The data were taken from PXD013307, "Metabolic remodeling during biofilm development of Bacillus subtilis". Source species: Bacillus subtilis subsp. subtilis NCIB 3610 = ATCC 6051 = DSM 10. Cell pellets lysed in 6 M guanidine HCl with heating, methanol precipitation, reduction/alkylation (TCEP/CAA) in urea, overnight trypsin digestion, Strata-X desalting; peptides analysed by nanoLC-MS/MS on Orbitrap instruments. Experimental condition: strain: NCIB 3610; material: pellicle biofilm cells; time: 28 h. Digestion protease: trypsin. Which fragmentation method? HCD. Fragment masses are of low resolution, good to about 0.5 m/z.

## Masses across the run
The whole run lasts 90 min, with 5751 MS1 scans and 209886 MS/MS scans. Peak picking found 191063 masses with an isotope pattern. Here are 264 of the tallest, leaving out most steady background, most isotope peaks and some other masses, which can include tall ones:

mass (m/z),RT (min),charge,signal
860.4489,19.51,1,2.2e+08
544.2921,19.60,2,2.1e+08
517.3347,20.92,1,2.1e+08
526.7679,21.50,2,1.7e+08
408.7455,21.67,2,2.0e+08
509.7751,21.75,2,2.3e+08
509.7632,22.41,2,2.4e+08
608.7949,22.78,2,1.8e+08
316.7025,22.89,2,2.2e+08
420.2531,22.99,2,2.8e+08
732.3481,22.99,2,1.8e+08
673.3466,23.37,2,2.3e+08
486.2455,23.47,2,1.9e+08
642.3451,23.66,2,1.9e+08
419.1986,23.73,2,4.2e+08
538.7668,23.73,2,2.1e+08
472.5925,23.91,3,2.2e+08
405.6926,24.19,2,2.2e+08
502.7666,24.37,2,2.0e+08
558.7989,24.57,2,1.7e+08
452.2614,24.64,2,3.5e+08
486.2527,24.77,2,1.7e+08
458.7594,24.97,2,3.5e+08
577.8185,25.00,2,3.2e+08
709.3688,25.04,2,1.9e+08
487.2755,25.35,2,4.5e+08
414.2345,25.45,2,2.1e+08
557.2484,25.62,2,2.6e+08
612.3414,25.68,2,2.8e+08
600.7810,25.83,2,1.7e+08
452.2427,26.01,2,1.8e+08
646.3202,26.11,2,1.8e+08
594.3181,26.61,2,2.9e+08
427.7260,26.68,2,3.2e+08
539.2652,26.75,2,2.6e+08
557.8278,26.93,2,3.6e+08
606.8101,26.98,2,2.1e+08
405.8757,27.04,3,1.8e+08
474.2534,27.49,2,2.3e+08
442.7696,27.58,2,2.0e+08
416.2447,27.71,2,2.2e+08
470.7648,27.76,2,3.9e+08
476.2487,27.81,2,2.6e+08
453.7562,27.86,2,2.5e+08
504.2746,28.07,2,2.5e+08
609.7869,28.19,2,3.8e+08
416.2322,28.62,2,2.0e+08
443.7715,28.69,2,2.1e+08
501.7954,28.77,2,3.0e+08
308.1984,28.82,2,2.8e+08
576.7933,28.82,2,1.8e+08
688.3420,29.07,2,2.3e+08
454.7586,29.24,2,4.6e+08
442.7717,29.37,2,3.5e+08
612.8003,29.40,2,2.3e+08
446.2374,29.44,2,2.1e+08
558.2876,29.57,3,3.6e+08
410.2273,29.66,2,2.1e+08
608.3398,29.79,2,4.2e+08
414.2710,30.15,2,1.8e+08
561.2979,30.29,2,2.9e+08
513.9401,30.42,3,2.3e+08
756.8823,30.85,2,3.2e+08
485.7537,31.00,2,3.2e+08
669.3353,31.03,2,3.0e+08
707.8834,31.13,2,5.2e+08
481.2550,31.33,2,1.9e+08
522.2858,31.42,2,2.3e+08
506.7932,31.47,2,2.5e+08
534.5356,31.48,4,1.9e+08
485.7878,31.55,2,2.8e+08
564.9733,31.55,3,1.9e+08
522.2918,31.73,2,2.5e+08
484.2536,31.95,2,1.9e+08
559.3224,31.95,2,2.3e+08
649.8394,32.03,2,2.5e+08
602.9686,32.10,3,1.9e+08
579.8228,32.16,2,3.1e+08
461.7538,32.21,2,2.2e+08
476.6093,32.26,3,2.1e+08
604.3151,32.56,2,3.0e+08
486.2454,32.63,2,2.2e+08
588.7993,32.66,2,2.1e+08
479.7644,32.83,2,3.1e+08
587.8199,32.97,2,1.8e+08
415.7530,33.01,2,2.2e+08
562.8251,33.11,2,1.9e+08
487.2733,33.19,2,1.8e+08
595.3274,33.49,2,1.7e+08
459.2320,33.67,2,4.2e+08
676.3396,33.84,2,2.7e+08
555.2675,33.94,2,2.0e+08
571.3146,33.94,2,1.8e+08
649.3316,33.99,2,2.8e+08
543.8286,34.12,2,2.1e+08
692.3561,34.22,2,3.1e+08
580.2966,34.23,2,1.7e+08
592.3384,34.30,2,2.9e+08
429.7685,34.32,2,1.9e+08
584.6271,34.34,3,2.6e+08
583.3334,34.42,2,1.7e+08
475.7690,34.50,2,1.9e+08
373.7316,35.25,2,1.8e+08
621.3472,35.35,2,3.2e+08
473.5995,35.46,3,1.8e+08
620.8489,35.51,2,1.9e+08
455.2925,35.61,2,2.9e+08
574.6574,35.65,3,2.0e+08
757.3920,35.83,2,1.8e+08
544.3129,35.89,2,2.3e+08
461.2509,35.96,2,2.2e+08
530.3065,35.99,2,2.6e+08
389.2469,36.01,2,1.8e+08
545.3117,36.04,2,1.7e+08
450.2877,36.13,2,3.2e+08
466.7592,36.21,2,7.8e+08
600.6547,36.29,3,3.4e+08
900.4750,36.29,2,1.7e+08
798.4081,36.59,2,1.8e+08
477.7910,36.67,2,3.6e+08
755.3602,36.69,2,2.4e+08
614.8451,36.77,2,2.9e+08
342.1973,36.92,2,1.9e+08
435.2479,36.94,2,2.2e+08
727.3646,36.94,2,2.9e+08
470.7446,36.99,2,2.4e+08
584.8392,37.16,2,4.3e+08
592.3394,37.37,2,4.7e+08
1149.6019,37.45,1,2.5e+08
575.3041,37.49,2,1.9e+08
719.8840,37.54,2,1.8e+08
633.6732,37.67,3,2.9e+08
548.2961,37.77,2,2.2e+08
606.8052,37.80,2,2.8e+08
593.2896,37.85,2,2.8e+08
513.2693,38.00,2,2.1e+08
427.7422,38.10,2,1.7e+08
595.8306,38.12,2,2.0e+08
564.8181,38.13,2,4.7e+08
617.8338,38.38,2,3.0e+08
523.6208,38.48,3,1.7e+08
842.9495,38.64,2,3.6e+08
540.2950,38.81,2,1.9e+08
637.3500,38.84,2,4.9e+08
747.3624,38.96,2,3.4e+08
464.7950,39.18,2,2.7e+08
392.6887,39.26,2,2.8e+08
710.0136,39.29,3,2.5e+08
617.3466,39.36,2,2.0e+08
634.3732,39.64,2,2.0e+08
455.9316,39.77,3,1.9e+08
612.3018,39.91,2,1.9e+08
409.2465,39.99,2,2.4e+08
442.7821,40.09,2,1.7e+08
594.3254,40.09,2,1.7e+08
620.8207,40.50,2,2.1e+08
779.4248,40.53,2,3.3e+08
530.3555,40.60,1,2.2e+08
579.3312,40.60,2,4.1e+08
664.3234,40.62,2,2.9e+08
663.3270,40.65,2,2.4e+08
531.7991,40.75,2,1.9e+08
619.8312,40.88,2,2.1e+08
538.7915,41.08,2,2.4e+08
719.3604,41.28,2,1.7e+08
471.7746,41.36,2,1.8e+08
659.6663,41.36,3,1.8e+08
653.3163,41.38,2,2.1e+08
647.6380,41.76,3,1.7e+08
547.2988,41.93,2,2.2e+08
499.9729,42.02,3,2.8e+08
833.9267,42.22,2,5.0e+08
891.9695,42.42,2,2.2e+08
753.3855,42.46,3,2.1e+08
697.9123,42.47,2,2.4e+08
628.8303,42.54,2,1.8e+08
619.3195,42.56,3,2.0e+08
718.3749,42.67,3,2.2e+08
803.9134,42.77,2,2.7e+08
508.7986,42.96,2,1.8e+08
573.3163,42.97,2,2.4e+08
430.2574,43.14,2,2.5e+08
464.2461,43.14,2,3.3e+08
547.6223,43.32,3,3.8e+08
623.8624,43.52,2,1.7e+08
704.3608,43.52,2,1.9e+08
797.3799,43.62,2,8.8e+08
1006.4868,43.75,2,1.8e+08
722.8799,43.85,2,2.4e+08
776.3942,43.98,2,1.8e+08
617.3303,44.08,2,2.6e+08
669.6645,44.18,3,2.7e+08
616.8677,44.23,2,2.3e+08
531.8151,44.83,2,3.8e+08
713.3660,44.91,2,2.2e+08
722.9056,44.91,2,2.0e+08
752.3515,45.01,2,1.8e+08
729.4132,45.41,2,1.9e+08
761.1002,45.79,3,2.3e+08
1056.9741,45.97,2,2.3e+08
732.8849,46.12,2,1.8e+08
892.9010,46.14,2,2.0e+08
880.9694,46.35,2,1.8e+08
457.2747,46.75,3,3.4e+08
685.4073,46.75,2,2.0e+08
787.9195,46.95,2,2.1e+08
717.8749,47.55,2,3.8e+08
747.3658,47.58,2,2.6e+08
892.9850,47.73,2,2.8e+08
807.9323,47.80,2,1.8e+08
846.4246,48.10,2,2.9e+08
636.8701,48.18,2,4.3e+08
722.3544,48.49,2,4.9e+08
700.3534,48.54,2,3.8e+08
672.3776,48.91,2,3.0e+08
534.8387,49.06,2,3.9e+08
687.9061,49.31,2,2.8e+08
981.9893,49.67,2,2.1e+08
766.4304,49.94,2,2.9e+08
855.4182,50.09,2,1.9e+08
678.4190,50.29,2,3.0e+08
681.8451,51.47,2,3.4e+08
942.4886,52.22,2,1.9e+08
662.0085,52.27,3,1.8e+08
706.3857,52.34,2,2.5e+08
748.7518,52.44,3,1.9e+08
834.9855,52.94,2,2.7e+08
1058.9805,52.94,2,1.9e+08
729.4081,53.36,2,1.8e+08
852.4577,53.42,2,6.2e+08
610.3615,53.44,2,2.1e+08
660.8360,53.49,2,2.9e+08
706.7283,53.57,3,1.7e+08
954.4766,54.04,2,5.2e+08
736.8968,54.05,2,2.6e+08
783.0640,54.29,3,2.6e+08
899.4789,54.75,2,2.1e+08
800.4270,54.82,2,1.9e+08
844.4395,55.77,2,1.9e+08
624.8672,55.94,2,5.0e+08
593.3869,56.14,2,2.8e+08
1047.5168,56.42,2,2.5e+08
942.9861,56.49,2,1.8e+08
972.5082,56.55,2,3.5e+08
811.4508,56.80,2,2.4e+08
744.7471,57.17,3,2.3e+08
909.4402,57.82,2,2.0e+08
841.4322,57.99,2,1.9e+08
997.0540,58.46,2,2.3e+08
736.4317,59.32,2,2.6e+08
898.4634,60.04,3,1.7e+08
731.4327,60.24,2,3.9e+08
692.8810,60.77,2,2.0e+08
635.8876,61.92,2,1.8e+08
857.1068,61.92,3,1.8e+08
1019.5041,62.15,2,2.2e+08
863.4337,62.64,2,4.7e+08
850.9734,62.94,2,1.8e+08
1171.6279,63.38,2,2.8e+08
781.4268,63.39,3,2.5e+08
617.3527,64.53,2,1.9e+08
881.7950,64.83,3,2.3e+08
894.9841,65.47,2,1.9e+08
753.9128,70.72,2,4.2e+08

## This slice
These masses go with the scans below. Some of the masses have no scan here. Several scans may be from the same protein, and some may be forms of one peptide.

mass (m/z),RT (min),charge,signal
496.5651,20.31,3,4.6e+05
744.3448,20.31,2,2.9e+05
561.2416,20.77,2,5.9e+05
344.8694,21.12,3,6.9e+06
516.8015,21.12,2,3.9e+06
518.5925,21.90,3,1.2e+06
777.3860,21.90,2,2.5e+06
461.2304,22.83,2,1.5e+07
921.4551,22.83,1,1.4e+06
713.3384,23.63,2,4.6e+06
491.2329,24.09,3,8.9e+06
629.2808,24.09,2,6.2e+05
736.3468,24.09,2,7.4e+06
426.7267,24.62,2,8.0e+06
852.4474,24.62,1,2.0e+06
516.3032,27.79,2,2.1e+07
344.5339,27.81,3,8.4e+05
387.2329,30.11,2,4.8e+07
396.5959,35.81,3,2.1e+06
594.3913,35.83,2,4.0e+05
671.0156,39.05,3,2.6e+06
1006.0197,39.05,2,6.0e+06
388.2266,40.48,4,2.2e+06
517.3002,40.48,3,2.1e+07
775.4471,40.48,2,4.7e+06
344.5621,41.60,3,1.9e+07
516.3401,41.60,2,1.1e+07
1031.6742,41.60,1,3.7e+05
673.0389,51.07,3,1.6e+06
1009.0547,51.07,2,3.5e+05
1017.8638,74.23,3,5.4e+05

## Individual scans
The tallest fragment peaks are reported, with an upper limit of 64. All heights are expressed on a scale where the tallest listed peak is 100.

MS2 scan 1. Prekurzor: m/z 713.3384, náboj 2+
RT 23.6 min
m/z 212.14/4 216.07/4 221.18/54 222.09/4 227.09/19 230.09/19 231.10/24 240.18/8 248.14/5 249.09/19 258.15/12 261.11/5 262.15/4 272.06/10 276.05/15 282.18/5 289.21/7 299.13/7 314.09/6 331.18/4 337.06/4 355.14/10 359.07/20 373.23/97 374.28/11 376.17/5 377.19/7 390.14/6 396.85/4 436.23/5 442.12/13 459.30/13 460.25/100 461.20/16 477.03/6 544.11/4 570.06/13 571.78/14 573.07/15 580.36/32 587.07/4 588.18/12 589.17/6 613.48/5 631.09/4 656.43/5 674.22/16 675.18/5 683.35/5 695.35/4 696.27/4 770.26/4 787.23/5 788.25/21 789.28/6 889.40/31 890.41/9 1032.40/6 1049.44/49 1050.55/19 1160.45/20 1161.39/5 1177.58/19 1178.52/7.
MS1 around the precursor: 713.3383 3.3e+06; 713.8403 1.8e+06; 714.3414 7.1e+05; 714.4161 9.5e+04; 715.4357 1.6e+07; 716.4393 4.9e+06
Fragment matches: y2 at 276.05 | y3 at 373.23 | y4 at 460.25 | y5 at 573.07 | y6 at 674.22 | y7 at 788.25 | y8 at 889.40 | y9 at 1049.44 | y10 at 1177.58 | b2 at 249.09 | b3 at 377.19 | y2-H2O at 258.15 | y3-H2O at 355.14 | y4-H2O at 442.12 | y6-H2O at 656.43 | y7-H2O at 770.26 | y9-NH3 at 1032.40 | y10-NH3 at 1160.45 | y10-H2O++ at 580.36 | b2-H2O at 231.10 | b3-H2O at 359.07 | a2 at 221.18 | y3 iso1 at 374.28 | y4 iso1 at 461.20 | y6 iso1 at 675.18 | y7 iso1 at 789.28 | y8 iso1 at 890.41 | y9 iso1 at 1050.55 | y10-NH3 iso1 at 1161.39 | y10 iso1 at 1178.52
Best candidate: FTQC[+57.0215]TNTISPEK (confidence 99%)
Source protein: Spore coat protein E (cotE, P14016)

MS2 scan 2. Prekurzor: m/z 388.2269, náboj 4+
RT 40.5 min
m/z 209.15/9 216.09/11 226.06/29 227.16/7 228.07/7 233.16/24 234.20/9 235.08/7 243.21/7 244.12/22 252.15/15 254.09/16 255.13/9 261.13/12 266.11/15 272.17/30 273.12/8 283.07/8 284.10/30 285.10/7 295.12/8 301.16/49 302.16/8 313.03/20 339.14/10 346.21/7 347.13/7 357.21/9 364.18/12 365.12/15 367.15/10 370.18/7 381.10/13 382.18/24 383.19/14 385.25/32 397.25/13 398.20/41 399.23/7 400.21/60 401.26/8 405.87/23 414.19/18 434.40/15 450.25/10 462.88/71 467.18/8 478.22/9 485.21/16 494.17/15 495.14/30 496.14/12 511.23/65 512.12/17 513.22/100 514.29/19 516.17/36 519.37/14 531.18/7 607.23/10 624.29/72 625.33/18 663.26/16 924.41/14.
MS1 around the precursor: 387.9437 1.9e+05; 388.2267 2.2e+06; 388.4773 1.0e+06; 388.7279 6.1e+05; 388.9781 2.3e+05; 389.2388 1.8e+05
Fragment matches: y2 at 284.10 | y3 at 398.20 | y4 at 511.23 | y5 at 624.29 | y6++ at 405.87 | y7++ at 434.40 | y8 at 924.41 | y8++ at 462.88 | y9++ at 519.37 | y12++ at 663.26 | b2 at 226.06 | b3 at 313.03 | b4 at 400.21 | b5 at 513.22 | y2-H2O at 266.11 | y3-NH3 at 381.10 | y4-NH3 at 494.17 | b3-H2O at 295.12 | b4-H2O at 382.18 | a5 at 485.21 | y3 iso1 at 399.23 | b4 iso1 at 401.26 | y4 iso1 at 512.12 | b5 iso1 at 514.29 | y5 iso1 at 625.33
Best candidate: KPSSILGGWIINHK (confidence 99%)
Source protein: Spore coat protein E (cotE, P14016)

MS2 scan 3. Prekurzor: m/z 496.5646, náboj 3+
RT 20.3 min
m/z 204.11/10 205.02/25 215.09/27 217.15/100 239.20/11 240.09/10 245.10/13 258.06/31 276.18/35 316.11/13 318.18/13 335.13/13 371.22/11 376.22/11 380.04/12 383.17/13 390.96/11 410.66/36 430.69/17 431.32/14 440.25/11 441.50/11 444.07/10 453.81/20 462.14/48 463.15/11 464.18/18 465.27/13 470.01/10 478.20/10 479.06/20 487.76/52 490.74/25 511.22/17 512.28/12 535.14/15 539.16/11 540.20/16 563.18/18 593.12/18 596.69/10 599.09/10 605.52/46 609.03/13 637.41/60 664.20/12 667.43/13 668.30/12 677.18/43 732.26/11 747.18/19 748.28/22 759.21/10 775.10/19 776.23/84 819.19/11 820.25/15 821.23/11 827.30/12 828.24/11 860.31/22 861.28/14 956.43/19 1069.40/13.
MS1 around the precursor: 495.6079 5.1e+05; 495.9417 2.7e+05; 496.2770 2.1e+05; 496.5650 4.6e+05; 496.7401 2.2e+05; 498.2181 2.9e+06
Fragment matches: y2 at 276.18 | y3 at 390.96 | y4 at 462.14 | y5 at 599.09 | y7 at 827.30 | y8 at 956.43 | y8++ at 479.06 | y9 at 1069.40 | y9++ at 535.14 | y10++ at 609.03 | y11++ at 637.41 | b2 at 215.09 | parent-H2O+++ at 490.74 | y4 iso1 at 463.15
Best candidate: TLGM[+15.9949]IENNHADEK (confidence 99%)
Source protein: Probable inactive metalloprotease YmfF (ymfF, O31764)

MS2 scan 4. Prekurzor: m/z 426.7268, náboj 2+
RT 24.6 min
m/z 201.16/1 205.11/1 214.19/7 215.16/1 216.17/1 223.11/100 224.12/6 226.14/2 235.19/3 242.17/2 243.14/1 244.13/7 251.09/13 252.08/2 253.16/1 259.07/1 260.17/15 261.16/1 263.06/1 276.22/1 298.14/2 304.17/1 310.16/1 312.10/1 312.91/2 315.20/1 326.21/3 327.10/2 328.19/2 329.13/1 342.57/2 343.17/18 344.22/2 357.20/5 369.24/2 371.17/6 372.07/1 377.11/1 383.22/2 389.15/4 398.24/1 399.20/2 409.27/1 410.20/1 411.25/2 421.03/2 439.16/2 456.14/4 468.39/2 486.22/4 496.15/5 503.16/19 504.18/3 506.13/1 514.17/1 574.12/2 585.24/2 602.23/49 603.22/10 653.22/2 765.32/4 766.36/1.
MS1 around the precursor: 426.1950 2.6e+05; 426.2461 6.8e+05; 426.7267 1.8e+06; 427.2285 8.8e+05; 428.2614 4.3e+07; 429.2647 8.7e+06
Fragment matches: y2 at 260.17 | y3 at 389.15 | y4 at 503.16 | y5 at 602.23 | y6 at 765.32 | b2 at 251.09 | y3-H2O at 371.17 | y4-NH3 at 486.22 | a2 at 223.11 | y3-H2O iso1 at 372.07 | y4 iso1 at 504.18 | y5 iso1 at 603.22 | y6 iso1 at 766.36
Best candidate: SYVNELK (confidence 98%)
Source protein: Probable inactive metalloprotease YmfF (ymfF, O31764)

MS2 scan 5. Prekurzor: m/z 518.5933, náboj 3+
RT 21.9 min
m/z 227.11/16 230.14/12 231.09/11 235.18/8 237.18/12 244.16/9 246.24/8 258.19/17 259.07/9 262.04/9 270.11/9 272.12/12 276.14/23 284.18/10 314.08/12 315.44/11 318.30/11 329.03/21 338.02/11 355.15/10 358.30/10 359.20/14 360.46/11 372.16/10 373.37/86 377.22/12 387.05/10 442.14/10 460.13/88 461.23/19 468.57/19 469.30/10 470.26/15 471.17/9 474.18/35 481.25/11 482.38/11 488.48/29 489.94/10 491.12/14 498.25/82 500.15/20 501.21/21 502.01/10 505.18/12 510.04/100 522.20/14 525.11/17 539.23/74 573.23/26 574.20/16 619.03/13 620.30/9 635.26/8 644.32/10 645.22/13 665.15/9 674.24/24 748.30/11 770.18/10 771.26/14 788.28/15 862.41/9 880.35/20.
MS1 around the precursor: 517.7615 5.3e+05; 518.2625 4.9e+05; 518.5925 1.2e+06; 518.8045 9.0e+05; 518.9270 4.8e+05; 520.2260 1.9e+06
Compared with scan 1, this peptide measures about 128.10 Da heavier. Shared peaks include scan 1's y4, y5, y6 and y7. Moved by the same mass: that scan's b2 to 377.22 (b3 here), b3 to 505.18 (b4 here).
Fragment matches: y4 at 460.13 | y5 at 573.23 | y6 at 674.24 | y7 at 788.28 | y9++ at 525.11 | b3 at 377.22 | b4 at 505.18 | b5 at 665.15 | b7 at 880.35 | b8++ at 491.12 | y3-H2O at 355.15 | y4-H2O at 442.14 | b6-H2O at 748.30 | y2 or b2 at 276.14 | b9-H2O++ or b9-NH3++ at 539.23 | y4 iso1 at 461.23
Best candidate: KFTQC[+57.0215]TNTISPEK (confidence 99%)
Source protein: Spore coat protein E (cotE, P14016)

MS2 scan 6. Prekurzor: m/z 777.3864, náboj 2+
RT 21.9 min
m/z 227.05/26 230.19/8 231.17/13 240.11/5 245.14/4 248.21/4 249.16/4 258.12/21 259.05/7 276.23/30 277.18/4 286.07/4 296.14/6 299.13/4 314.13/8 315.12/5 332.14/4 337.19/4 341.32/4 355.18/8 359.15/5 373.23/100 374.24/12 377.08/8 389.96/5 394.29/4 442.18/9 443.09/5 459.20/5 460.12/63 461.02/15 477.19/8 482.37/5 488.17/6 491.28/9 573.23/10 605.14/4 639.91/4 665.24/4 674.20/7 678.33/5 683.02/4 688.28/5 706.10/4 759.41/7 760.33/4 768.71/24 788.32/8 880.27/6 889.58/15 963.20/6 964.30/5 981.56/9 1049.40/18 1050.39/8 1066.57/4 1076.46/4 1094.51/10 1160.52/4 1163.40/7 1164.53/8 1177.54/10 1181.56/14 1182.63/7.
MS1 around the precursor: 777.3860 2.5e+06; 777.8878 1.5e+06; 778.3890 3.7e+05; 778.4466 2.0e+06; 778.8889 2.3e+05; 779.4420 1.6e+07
The same neutral mass as scan 5, in a different charge state and at about the same time. The peaks in common include scan 5's b3, b5, b7, b8++, y4, y5 and y7.
Fragment matches: y3 at 373.23 | y4 at 460.12 | y5 at 573.23 | y7 at 788.32 | y8 at 889.58 | y9 at 1049.40 | y10 at 1177.54 | b3 at 377.08 | b5 at 665.24 | b7 at 880.27 | b8 at 981.56 | b8++ at 491.28 | b9 at 1094.51 | b10 at 1181.56 | y3-H2O at 355.18 | y4-H2O at 442.18 | y10-NH3 at 1160.52 | b3-H2O at 359.15 | b4-NH3 at 488.17 | b9-H2O at 1076.46 | b10-H2O at 1163.40 | b10-NH3 at 1164.53 | a2 at 248.21 | a4 at 477.19 | a9 at 1066.57 | b2-H2O or y2-H2O at 258.12 | y2 or b2 at 276.23 | parent-H2O++ at 768.71 | y3 iso1 at 374.24 | y4 iso1 at 461.02 | y9 iso1 at 1050.39 | b10 iso1 at 1182.63
Best candidate: KFTQC[+57.0215]TNTISPEK (confidence 99%)
Source protein: Spore coat protein E (cotE, P14016)

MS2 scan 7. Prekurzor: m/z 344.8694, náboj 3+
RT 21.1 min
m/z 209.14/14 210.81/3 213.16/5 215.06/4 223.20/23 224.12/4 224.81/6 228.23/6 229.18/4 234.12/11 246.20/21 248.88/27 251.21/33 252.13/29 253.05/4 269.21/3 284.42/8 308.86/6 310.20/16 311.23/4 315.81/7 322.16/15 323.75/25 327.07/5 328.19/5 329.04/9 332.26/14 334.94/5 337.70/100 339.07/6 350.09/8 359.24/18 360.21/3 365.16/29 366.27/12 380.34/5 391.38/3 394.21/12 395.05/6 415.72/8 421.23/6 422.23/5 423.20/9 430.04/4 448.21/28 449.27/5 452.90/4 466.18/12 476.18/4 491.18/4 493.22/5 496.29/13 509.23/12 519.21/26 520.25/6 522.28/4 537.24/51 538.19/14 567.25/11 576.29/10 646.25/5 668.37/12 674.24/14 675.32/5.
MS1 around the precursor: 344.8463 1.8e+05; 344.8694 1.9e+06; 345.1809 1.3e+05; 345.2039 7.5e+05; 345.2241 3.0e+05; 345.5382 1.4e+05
Fragment matches: y2 at 246.20 | y3 at 359.24 | y4 at 496.29 | y4++ at 248.88 | y5 at 567.25 | y6 at 668.37 | b4 at 365.16 | b5 at 466.18 | b6 at 537.24 | b7 at 674.24 | b7++ at 337.70 | b8++ at 394.21 | b6-H2O at 519.21 | b5++ or b3-H2O at 234.12 | y9++ or b5-H2O at 448.21 | y3 iso1 at 360.21 | b6-H2O iso1 at 520.25 | b6 iso1 at 538.19 | b7 iso1 at 675.32
Best candidate: HGGLTAHIVK (confidence 99%)
Source protein: Probable inactive metalloprotease YmfF (ymfF, O31764)

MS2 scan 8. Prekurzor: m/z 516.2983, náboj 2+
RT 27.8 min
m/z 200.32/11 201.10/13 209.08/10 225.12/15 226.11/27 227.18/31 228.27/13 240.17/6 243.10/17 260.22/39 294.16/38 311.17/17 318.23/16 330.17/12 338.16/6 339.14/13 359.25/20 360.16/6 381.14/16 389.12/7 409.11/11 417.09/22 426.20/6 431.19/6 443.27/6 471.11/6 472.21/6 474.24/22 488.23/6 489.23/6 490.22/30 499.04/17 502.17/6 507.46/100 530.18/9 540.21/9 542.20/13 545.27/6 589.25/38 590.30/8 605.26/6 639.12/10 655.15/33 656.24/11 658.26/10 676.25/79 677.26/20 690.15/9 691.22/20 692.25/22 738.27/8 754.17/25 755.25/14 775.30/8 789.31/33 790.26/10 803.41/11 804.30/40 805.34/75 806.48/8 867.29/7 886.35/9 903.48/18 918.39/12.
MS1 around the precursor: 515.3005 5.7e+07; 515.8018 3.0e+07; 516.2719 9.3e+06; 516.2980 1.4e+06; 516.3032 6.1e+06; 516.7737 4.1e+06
Fragment matches: y2 at 294.16 | y4 at 490.22 | y5 at 605.26 | y7 at 775.30 | y8 at 903.48 | b5 at 542.20 | b7 at 738.27 | y4-H2O at 472.21 | b2-NH3 at 240.17 | b4-H2O at 409.11 | parent-H2O++ at 507.46
Best candidate: KQGLDPVFK (confidence 99%)
Source protein: Amino-acid carrier protein AlsT (alsT, Q45068)

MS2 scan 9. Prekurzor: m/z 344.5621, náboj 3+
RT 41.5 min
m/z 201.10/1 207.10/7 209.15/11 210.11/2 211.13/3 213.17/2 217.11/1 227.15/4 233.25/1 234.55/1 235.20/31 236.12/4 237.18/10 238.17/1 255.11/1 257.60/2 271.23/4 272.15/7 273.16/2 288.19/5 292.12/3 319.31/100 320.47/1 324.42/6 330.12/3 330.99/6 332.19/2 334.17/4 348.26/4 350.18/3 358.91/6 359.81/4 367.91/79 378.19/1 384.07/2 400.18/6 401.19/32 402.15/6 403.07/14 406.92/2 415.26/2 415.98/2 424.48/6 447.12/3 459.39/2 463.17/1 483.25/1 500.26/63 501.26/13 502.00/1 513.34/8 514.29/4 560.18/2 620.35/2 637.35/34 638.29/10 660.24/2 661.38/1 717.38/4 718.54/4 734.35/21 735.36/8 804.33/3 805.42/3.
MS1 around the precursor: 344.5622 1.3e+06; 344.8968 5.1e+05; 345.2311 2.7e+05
Fragment matches: y2 at 288.19 | y3 at 401.19 | y4 at 500.26 | y5 at 637.35 | y5++ at 319.31 | y6 at 734.35 | y6++ at 367.91 | y6-NH3 at 717.38 | y3 iso1 at 402.15 | y4 iso1 at 501.26 | y5 iso1 at 638.29 | y6 iso1 at 735.36
Best candidate: ALLPHVLLR (confidence 99%)
Source protein: Probable inactive metalloprotease YmfF (ymfF, O31764)

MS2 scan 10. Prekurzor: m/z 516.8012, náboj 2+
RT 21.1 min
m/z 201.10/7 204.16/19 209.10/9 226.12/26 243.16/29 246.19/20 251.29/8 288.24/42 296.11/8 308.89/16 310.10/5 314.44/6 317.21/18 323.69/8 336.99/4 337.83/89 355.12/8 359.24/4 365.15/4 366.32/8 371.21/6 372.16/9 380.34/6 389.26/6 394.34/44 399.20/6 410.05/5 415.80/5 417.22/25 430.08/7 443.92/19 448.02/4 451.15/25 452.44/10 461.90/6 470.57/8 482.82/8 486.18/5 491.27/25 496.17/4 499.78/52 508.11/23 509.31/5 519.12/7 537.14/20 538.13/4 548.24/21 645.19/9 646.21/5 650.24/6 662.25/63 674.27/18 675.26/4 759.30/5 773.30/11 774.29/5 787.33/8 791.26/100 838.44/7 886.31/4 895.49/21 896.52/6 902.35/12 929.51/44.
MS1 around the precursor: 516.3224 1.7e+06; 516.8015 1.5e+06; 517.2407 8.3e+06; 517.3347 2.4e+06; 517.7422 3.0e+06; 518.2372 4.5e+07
Same neutral mass as scan 7, at another charge and at about the same time. Shared peaks include that scan's b4, b6, b7, b7++, b8++, y2, y3 and y4.
Fragment matches: y2 at 246.19 | y3 at 359.24 | y4 at 496.17 | y8 at 838.44 | y9 at 895.49 | b4 at 365.15 | b6 at 537.14 | b7 at 674.27 | b7++ at 337.83 | b8 at 787.33 | b8++ at 394.34 | b9 at 886.31 | b9++ at 443.92 | b6-H2O at 519.12 | b6 iso1 at 538.13 | b7 iso1 at 675.26 | y9 iso1 at 896.52
Best candidate: HGGLTAHIVK (confidence 98%)
Source protein: Probable inactive metalloprotease YmfF (ymfF, O31764)

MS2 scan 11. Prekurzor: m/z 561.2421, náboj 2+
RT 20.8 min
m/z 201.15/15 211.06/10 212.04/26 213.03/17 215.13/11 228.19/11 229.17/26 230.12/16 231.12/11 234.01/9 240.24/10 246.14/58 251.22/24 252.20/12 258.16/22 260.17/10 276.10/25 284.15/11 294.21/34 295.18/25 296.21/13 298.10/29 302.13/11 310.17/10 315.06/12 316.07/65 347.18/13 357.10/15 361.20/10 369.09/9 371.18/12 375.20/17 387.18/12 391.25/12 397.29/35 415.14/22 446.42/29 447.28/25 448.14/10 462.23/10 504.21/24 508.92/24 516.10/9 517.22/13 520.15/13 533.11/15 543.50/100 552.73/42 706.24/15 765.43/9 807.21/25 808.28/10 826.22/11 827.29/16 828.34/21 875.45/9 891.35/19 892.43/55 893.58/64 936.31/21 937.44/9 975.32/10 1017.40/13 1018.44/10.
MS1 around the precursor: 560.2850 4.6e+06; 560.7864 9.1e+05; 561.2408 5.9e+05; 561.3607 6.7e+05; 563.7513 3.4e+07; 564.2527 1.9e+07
Fragment matches: y2 at 276.10 | y3 at 391.25 | y4 at 520.15 | y5 at 706.24 | y6 at 807.21 | y7 at 936.31 | y8++ at 504.21 | b3 at 315.06 | b8 at 975.32 | b3-NH3 at 298.10 | b7-H2O at 828.34 | y6 iso1 at 808.28 | y7 iso1 at 937.44
Best candidate: NAETWEDEK (confidence 99%)
Source protein: Amino-acid carrier protein AlsT (alsT, Q45068)

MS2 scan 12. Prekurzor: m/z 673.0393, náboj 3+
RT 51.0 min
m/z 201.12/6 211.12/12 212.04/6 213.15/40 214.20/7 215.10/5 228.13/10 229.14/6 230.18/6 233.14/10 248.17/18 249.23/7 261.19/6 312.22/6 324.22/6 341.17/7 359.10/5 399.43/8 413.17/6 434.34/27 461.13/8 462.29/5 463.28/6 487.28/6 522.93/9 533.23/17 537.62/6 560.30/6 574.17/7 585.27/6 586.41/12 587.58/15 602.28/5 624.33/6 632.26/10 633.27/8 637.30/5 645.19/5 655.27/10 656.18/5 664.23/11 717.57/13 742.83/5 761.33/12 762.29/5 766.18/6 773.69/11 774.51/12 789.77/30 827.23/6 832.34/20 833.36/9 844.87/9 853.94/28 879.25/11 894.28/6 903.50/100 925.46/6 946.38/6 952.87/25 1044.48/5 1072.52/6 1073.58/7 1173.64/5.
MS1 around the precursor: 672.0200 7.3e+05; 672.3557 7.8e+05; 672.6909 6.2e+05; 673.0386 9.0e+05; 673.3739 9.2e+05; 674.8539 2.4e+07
Fragment matches: y2 at 248.17 | y4 at 434.34 | y5 at 533.23 | y6 at 632.26 | y7 at 761.33 | y8 at 832.34 | y14++ at 789.77 | y17++ at 952.87 | b2 at 213.15 | b3 at 312.22 | b8 at 925.46 | b8++ at 463.28 | b9 at 1072.52 | b13++ at 742.83 | y2-H2O at 230.18 | y3-H2O at 359.10 | y15-NH3++ or y15-H2O++ at 844.87 | y7 iso1 at 762.29 | y8 iso1 at 833.36
Best candidate: IVVQAEREFLAEVVGETK (confidence 99%)
Source protein: Spore coat protein E (cotE, P14016)

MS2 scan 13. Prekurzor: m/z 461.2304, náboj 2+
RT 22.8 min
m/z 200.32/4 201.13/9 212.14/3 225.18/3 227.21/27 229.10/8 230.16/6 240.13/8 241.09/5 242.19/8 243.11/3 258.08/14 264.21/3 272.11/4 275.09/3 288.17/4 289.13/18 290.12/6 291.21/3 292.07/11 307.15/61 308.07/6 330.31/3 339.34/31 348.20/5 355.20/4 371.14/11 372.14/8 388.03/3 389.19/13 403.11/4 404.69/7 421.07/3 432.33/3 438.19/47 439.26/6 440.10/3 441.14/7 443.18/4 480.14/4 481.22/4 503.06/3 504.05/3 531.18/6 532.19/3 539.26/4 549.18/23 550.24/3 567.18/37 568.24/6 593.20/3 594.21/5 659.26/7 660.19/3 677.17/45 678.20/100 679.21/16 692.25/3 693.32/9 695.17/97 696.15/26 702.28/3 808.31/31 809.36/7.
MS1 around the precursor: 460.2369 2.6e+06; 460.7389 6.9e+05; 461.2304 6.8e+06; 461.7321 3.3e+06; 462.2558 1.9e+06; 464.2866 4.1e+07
Fragment matches: y2 at 307.15 | y3 at 438.19 | y4 at 567.18 | y5 at 695.17 | y6 at 808.31 | b2 at 227.21 | b3 at 355.20 | y2-H2O at 289.13 | y4-H2O at 549.18 | y5-NH3 at 678.20 | y3 iso1 at 439.26 | y4 iso1 at 568.24 | y5-NH3 iso1 at 679.21 | y5 iso1 at 696.15 | y6 iso1 at 809.36
Best candidate: LIQEMC[+57.0215]K (confidence 99%)
Source protein: Probable inactive metalloprotease YmfF (ymfF, O31764)

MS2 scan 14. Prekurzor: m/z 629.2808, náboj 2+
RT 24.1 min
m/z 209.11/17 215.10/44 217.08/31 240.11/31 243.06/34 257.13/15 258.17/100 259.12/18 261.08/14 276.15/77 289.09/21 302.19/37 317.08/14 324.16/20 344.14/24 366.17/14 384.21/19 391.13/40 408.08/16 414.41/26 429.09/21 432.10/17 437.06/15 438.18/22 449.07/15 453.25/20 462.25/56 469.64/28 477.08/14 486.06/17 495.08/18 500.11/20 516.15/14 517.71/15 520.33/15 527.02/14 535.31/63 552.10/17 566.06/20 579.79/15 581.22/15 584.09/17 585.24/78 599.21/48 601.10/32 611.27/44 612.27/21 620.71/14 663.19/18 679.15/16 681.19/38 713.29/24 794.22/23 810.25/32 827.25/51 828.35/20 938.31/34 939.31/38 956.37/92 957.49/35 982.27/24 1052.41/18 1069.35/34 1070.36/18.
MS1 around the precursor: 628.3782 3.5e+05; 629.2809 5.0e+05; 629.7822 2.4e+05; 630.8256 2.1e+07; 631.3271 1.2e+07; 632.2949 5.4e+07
Compared with scan 3, this peptide measures about 230.12 Da lighter. Recurring here: scan 3's y2, y3, y4, y5, y7, y8, y9 and y9++.
Fragment matches: y2 at 276.15 | y3 at 391.13 | y4 at 462.25 | y5 at 599.21 | y6 at 713.29 | y7 at 827.25 | y7++ at 414.41 | y8 at 956.37 | y9 at 1069.35 | y9++ at 535.31 | b3 at 302.19 | b9 at 982.27 | y5-H2O at 581.22 | y9-NH3 at 1052.41 | y7 iso1 at 828.35 | y8 iso1 at 957.49 | y9 iso1 at 1070.36
Best candidate: GMIENNHADEK (confidence 99%)
Source protein: Probable inactive metalloprotease YmfF (ymfF, O31764)

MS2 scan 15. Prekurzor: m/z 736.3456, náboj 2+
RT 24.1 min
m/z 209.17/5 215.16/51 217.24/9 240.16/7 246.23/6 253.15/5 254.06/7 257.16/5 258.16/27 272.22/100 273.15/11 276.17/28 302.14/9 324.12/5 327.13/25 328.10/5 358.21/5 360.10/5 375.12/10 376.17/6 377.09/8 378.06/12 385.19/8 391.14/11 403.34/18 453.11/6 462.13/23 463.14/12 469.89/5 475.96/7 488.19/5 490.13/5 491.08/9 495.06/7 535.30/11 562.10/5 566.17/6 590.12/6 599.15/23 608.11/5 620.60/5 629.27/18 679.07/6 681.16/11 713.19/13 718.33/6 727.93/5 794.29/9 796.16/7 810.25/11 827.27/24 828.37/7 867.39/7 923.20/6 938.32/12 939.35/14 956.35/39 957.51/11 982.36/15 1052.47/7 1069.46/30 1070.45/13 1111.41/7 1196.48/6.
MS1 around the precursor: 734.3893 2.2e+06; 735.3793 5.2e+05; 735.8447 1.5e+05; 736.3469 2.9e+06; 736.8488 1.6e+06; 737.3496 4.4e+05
Relative to scan 3, the neutral mass is about 16.00 Da lighter. The peaks in common include scan 3's y2, y3, y4, y5, y7, y8, y9 and y9++. Moved by the same mass, divided by the ion's charge: scan 3's y11++ to 629.27.
Fragment matches: y2 at 276.17 | y3 at 391.14 | y4 at 462.13 | y5 at 599.15 | y6 at 713.19 | y7 at 827.27 | y8 at 956.35 | y9 at 1069.46 | y9++ at 535.30 | y11++ at 629.27 | b2 at 215.16 | b3 at 272.22 | b4 at 403.34 | b11 at 1196.48 | y2-H2O at 258.16 | y7-NH3 at 810.25 | y8-H2O at 938.32 | y8-NH3 at 939.35 | y9-NH3 at 1052.47 | b3-H2O at 254.06 | b4-H2O at 385.19 | a4 at 375.12 | a5 at 488.19 | y7 iso1 at 828.37 | y8 iso1 at 957.51 | y9 iso1 at 1070.45
Best candidate: TLGMIENNHADEK (confidence 99%)
Source protein: Probable inactive metalloprotease YmfF (ymfF, O31764)

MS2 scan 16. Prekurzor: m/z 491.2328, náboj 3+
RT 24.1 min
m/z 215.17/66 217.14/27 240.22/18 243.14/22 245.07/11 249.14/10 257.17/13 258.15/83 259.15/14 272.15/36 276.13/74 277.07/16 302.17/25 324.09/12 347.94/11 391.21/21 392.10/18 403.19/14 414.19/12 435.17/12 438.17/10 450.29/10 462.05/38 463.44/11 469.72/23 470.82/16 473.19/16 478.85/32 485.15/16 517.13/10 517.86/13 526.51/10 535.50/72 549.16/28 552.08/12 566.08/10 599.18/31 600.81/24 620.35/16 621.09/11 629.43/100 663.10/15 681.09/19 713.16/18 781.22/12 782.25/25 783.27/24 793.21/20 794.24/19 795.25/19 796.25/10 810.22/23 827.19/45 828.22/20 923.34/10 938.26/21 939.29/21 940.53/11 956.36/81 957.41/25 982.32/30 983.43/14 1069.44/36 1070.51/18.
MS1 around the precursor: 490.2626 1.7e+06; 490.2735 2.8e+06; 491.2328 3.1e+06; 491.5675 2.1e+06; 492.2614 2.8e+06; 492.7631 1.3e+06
The same neutral mass as scan 15, in a different charge state and at about the same time. The peaks in common include scan 15's y4, y5, y6, y7, y8, y9, y9++ and y11++.
Fragment matches: y2 at 276.13 | y3 at 391.21 | y4 at 462.05 | y5 at 599.18 | y6 at 713.16 | y7 at 827.19 | y7++ at 414.19 | y8 at 956.36 | y8++ at 478.85 | y9 at 1069.44 | y9++ at 535.50 | y10++ at 600.81 | y11++ at 629.43 | b2 at 215.17 | b3 at 272.15 | b4 at 403.19 | b12++ at 663.10 | y7 iso1 at 828.22 | y8 iso1 at 957.41 | y9 iso1 at 1070.51
Best candidate: TLGMIENNHADEK (confidence 99%)
Source protein: Probable inactive metalloprotease YmfF (ymfF, O31764)

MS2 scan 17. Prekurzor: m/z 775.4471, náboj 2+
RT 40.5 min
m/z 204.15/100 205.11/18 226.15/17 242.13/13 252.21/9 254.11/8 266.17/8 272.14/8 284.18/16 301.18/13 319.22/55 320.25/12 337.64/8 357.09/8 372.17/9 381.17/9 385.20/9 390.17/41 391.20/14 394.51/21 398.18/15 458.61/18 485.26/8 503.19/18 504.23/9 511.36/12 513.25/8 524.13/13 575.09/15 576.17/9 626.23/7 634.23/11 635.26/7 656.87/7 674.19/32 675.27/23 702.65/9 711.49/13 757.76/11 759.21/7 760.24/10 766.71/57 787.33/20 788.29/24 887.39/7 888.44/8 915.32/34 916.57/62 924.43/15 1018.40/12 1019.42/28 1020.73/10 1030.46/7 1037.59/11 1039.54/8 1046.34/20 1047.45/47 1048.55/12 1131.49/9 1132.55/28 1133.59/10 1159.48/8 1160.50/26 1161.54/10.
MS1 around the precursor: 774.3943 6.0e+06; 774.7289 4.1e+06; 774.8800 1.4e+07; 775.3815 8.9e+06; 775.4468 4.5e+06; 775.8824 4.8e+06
Same neutral mass as scan 2, at another charge and at about the same time. The peaks in common include that scan's b2, b5, y2, y3, y4 and y8.
Fragment matches: y2 at 284.18 | y3 at 398.18 | y4 at 511.36 | y8 at 924.43 | y9 at 1037.59 | y13++ at 711.49 | b2 at 226.15 | b5 at 513.25 | b6 at 626.23 | b10 at 1039.54 | y2-H2O at 266.17 | y3-NH3 at 381.17 | a4 at 372.17 | a5 at 485.26 | parent-H2O++ at 766.71
Best candidate: KPSSILGGWIINHK (confidence 99%)
Source protein: Spore coat protein E (cotE, P14016)

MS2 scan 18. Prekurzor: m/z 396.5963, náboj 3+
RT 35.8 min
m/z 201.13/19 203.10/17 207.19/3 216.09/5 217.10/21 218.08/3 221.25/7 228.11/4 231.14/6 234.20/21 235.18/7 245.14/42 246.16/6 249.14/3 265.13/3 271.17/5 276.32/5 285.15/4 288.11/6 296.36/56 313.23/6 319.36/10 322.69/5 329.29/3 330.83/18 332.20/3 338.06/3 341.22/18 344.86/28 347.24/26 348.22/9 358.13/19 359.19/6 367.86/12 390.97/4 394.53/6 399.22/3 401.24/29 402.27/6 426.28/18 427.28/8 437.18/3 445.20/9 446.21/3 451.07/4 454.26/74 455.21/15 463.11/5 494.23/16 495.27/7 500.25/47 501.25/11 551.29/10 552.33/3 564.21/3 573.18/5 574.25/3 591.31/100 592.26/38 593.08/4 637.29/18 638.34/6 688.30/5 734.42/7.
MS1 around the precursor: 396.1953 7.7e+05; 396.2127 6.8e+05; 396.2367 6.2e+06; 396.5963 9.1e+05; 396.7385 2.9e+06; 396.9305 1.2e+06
Compared with scan 9, this peptide measures about 156.10 Da heavier. Recurring here: scan 9's y2, y3, y4, y5, y5++, y6 and y6++.
Fragment matches: y2 at 288.11 | y3 at 401.24 | y3++ at 201.13 | y4 at 500.25 | y5 at 637.29 | y5++ at 319.36 | y6 at 734.42 | y6++ at 367.86 | b2 at 228.11 | b3 at 341.22 | b4 at 454.26 | b5 at 551.29 | b6 at 688.30 | b6++ at 344.86 | y2-NH3 at 271.17 | a3 at 313.23 | a4 at 426.28 | y3 iso1 at 402.27 | b4 iso1 at 455.21 | y4 iso1 at 501.25 | b5 iso1 at 552.33 | y5 iso1 at 638.34
Best candidate: RALLPHVLLR (confidence 99%)
Source protein: Probable inactive metalloprotease YmfF (ymfF, O31764)

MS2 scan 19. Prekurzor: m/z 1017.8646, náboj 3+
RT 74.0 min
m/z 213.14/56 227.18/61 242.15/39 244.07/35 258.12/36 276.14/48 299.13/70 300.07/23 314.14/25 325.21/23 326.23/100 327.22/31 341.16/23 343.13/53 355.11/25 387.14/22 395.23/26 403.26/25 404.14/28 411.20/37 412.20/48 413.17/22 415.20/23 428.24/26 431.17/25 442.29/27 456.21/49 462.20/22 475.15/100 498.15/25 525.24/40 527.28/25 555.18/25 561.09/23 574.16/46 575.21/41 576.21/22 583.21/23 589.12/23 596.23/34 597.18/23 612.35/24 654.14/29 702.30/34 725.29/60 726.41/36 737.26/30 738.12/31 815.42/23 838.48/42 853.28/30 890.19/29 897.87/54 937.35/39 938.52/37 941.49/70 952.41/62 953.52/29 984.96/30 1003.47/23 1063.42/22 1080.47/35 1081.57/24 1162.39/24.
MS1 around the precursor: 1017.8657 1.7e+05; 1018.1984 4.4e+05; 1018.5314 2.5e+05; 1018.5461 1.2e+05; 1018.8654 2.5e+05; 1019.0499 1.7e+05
Fragment matches: y2 at 276.14 | y3 at 404.14 | y4 at 475.15 | y5 at 574.16 | y6 at 737.26 | y8 at 952.41 | y9 at 1080.47 | y18++ at 984.96 | b3 at 299.13 | b4 at 412.20 | b5 at 525.24 | b6 at 596.23 | b7 at 725.29 | b8 at 838.48 | y3-NH3 at 387.14 | y9-NH3 at 1063.42 | b4-NH3 at 395.23 | b7 iso1 at 726.41 | y8 iso1 at 953.52 | y9 iso1 at 1081.57
Best candidate: GLQLLAELVFSPALEGDAFQSQYVAQEK (confidence 50%) or GLQLLAEIVFSPALEGDAFQSQYVAQEK (confidence 50%)
Leucine and isoleucine cannot be told apart here.
Source protein: Probable inactive metalloprotease YmfF (ymfF, O31764)

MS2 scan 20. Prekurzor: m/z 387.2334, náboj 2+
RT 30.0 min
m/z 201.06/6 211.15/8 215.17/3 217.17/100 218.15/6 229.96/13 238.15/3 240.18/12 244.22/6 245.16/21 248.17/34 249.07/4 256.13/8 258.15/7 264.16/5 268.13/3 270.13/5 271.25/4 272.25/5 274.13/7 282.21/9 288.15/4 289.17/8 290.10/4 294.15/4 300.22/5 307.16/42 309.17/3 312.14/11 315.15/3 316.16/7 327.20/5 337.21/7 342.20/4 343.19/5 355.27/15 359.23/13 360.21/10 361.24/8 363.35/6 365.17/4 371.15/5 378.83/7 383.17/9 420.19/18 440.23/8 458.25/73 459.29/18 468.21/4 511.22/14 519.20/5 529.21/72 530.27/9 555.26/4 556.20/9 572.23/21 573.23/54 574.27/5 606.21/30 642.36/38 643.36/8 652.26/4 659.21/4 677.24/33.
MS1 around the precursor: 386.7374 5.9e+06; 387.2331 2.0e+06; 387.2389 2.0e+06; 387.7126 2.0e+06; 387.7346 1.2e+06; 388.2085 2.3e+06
Fragment matches: y2 at 248.17 | y3 at 361.24 | y4 at 458.25 | y5 at 529.21 | y6 at 642.36 | b2 at 245.16 | b3 at 316.16 | y3-H2O at 343.19 | y4-H2O at 440.23 | a2 at 217.17 | a3 at 288.15 | y4 iso1 at 459.29 | y5 iso1 at 530.27 | y6 iso1 at 643.36
Best candidate: MLAPLTK (confidence 99%)
Source protein: Probable inactive metalloprotease YmfF (ymfF, O31764)

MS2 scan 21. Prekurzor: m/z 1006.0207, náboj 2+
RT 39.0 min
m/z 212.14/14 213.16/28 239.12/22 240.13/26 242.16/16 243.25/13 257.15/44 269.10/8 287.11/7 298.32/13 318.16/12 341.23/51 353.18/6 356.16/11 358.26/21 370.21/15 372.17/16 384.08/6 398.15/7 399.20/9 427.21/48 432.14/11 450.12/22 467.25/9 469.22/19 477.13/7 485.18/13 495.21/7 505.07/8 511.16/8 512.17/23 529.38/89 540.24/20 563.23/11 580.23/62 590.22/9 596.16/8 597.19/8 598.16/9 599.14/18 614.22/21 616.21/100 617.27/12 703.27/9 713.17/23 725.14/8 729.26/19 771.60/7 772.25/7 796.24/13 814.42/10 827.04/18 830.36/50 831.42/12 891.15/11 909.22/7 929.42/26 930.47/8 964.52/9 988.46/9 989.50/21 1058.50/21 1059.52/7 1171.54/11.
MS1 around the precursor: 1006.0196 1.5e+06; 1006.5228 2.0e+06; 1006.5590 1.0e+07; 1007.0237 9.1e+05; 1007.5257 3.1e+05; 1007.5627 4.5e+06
Fragment matches: y3 at 318.16 | y4 at 432.14 | y5 at 529.38 | y6 at 616.21 | y7 at 729.26 | y8 at 830.36 | y9 at 929.42 | y10 at 1058.50 | y11 at 1171.54 | b2 at 213.16 | b3 at 341.23 | b4 at 469.22 | y5-H2O at 511.16 | y5-NH3 at 512.17 | y6 iso1 at 617.27 | y8 iso1 at 831.42 | y9 iso1 at 930.47 | y10 iso1 at 1059.52
Best candidate: VLQQPNC[+57.0215]LEVTISPNGNK (confidence 99%)
Source protein: Spore coat protein E (cotE, P14016)

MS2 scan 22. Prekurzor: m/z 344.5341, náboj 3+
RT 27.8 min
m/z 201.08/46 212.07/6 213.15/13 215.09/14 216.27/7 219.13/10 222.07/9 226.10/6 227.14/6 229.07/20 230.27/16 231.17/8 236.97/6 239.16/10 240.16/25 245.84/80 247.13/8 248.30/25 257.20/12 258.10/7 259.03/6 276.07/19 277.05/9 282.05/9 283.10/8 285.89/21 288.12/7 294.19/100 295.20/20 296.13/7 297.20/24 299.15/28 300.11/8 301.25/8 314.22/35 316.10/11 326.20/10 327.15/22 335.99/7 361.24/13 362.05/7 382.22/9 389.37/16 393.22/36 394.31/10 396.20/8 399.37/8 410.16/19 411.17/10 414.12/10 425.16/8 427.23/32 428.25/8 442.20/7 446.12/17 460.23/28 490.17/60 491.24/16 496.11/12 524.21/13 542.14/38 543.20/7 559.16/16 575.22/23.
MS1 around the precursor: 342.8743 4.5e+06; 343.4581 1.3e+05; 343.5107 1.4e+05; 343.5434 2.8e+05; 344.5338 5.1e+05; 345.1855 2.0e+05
Same neutral mass as scan 8, in a different charge state and at about the same time. Shared peaks include that scan's b5, y2 and y4.
Fragment matches: y2 at 294.19 | y3 at 393.22 | y4 at 490.17 | y4++ at 245.84 | b2 at 257.20 | b3 at 314.22 | b4 at 427.23 | b5 at 542.14 | b2-H2O at 239.16 | y3 iso1 at 394.31 | b4 iso1 at 428.25 | y4 iso1 at 491.24 | b5 iso1 at 543.20
Best candidate: KQGLDPVFK (confidence 99%)
Source protein: Amino-acid carrier protein AlsT (alsT, Q45068)

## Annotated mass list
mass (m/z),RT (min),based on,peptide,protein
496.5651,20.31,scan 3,TLGM[+15.9949]IENNHADEK,ymfF
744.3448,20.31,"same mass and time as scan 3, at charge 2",TLGM[+15.9949]IENNHADEK,ymfF
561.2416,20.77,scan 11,NAETWEDEK,alsT
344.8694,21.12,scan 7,HGGLTAHIVK,ymfF
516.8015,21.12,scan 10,HGGLTAHIVK,ymfF
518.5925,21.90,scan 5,KFTQC[+57.0215]TNTISPEK,cotE
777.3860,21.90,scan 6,KFTQC[+57.0215]TNTISPEK,cotE
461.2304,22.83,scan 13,LIQEMC[+57.0215]K,ymfF
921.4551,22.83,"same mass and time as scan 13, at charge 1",LIQEMC[+57.0215]K,ymfF
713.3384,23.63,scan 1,FTQC[+57.0215]TNTISPEK,cotE
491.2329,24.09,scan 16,TLGMIENNHADEK,ymfF
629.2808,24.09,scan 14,GMIENNHADEK,ymfF
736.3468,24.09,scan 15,TLGMIENNHADEK,ymfF
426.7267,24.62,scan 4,SYVNELK,ymfF
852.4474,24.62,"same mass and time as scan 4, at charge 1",SYVNELK,ymfF
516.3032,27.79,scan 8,KQGLDPVFK,alsT
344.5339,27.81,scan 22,KQGLDPVFK,alsT
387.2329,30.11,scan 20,MLAPLTK,ymfF
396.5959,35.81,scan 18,RALLPHVLLR,ymfF
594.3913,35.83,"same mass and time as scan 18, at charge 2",RALLPHVLLR,ymfF
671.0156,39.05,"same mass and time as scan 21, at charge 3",VLQQPNC[+57.0215]LEVTISPNGNK,cotE
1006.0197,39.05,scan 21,VLQQPNC[+57.0215]LEVTISPNGNK,cotE
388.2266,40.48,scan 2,KPSSILGGWIINHK,cotE
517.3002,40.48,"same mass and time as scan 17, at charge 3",KPSSILGGWIINHK,cotE
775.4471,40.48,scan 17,KPSSILGGWIINHK,cotE
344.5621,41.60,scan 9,ALLPHVLLR,ymfF
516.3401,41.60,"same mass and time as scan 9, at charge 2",ALLPHVLLR,ymfF
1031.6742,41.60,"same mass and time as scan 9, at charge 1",ALLPHVLLR,ymfF
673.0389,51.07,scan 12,IVVQAEREFLAEVVGETK,cotE
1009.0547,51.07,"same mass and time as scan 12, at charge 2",IVVQAEREFLAEVVGETK,cotE
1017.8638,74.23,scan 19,GLQLLAELVFSPALEGDAFQSQYVAQEK (I or L uncertain),ymfF

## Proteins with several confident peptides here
- Scans 1, 2, 5, 6, 12, 17 and 21: 5 peptides of Spore coat protein E (cotE, P14016). These scans cover residues 18-44 and 107-142 of its 181 residues.
- Scans 3, 4, 7, 9, 10, 13, 14, 15, 16, 18, 19 and 20: 9 peptides of Probable inactive metalloprotease YmfF (ymfF, O31764). These scans cover residues 2-8, 11-20, 33-39, 45-54, 112-139, 161-167 and 230-242 of its 426 residues.
- Scans 8, 11 and 22: 2 peptides of Amino-acid carrier protein AlsT (alsT, Q45068). These scans cover residues 437-445 and 454-462 of its 465 residues.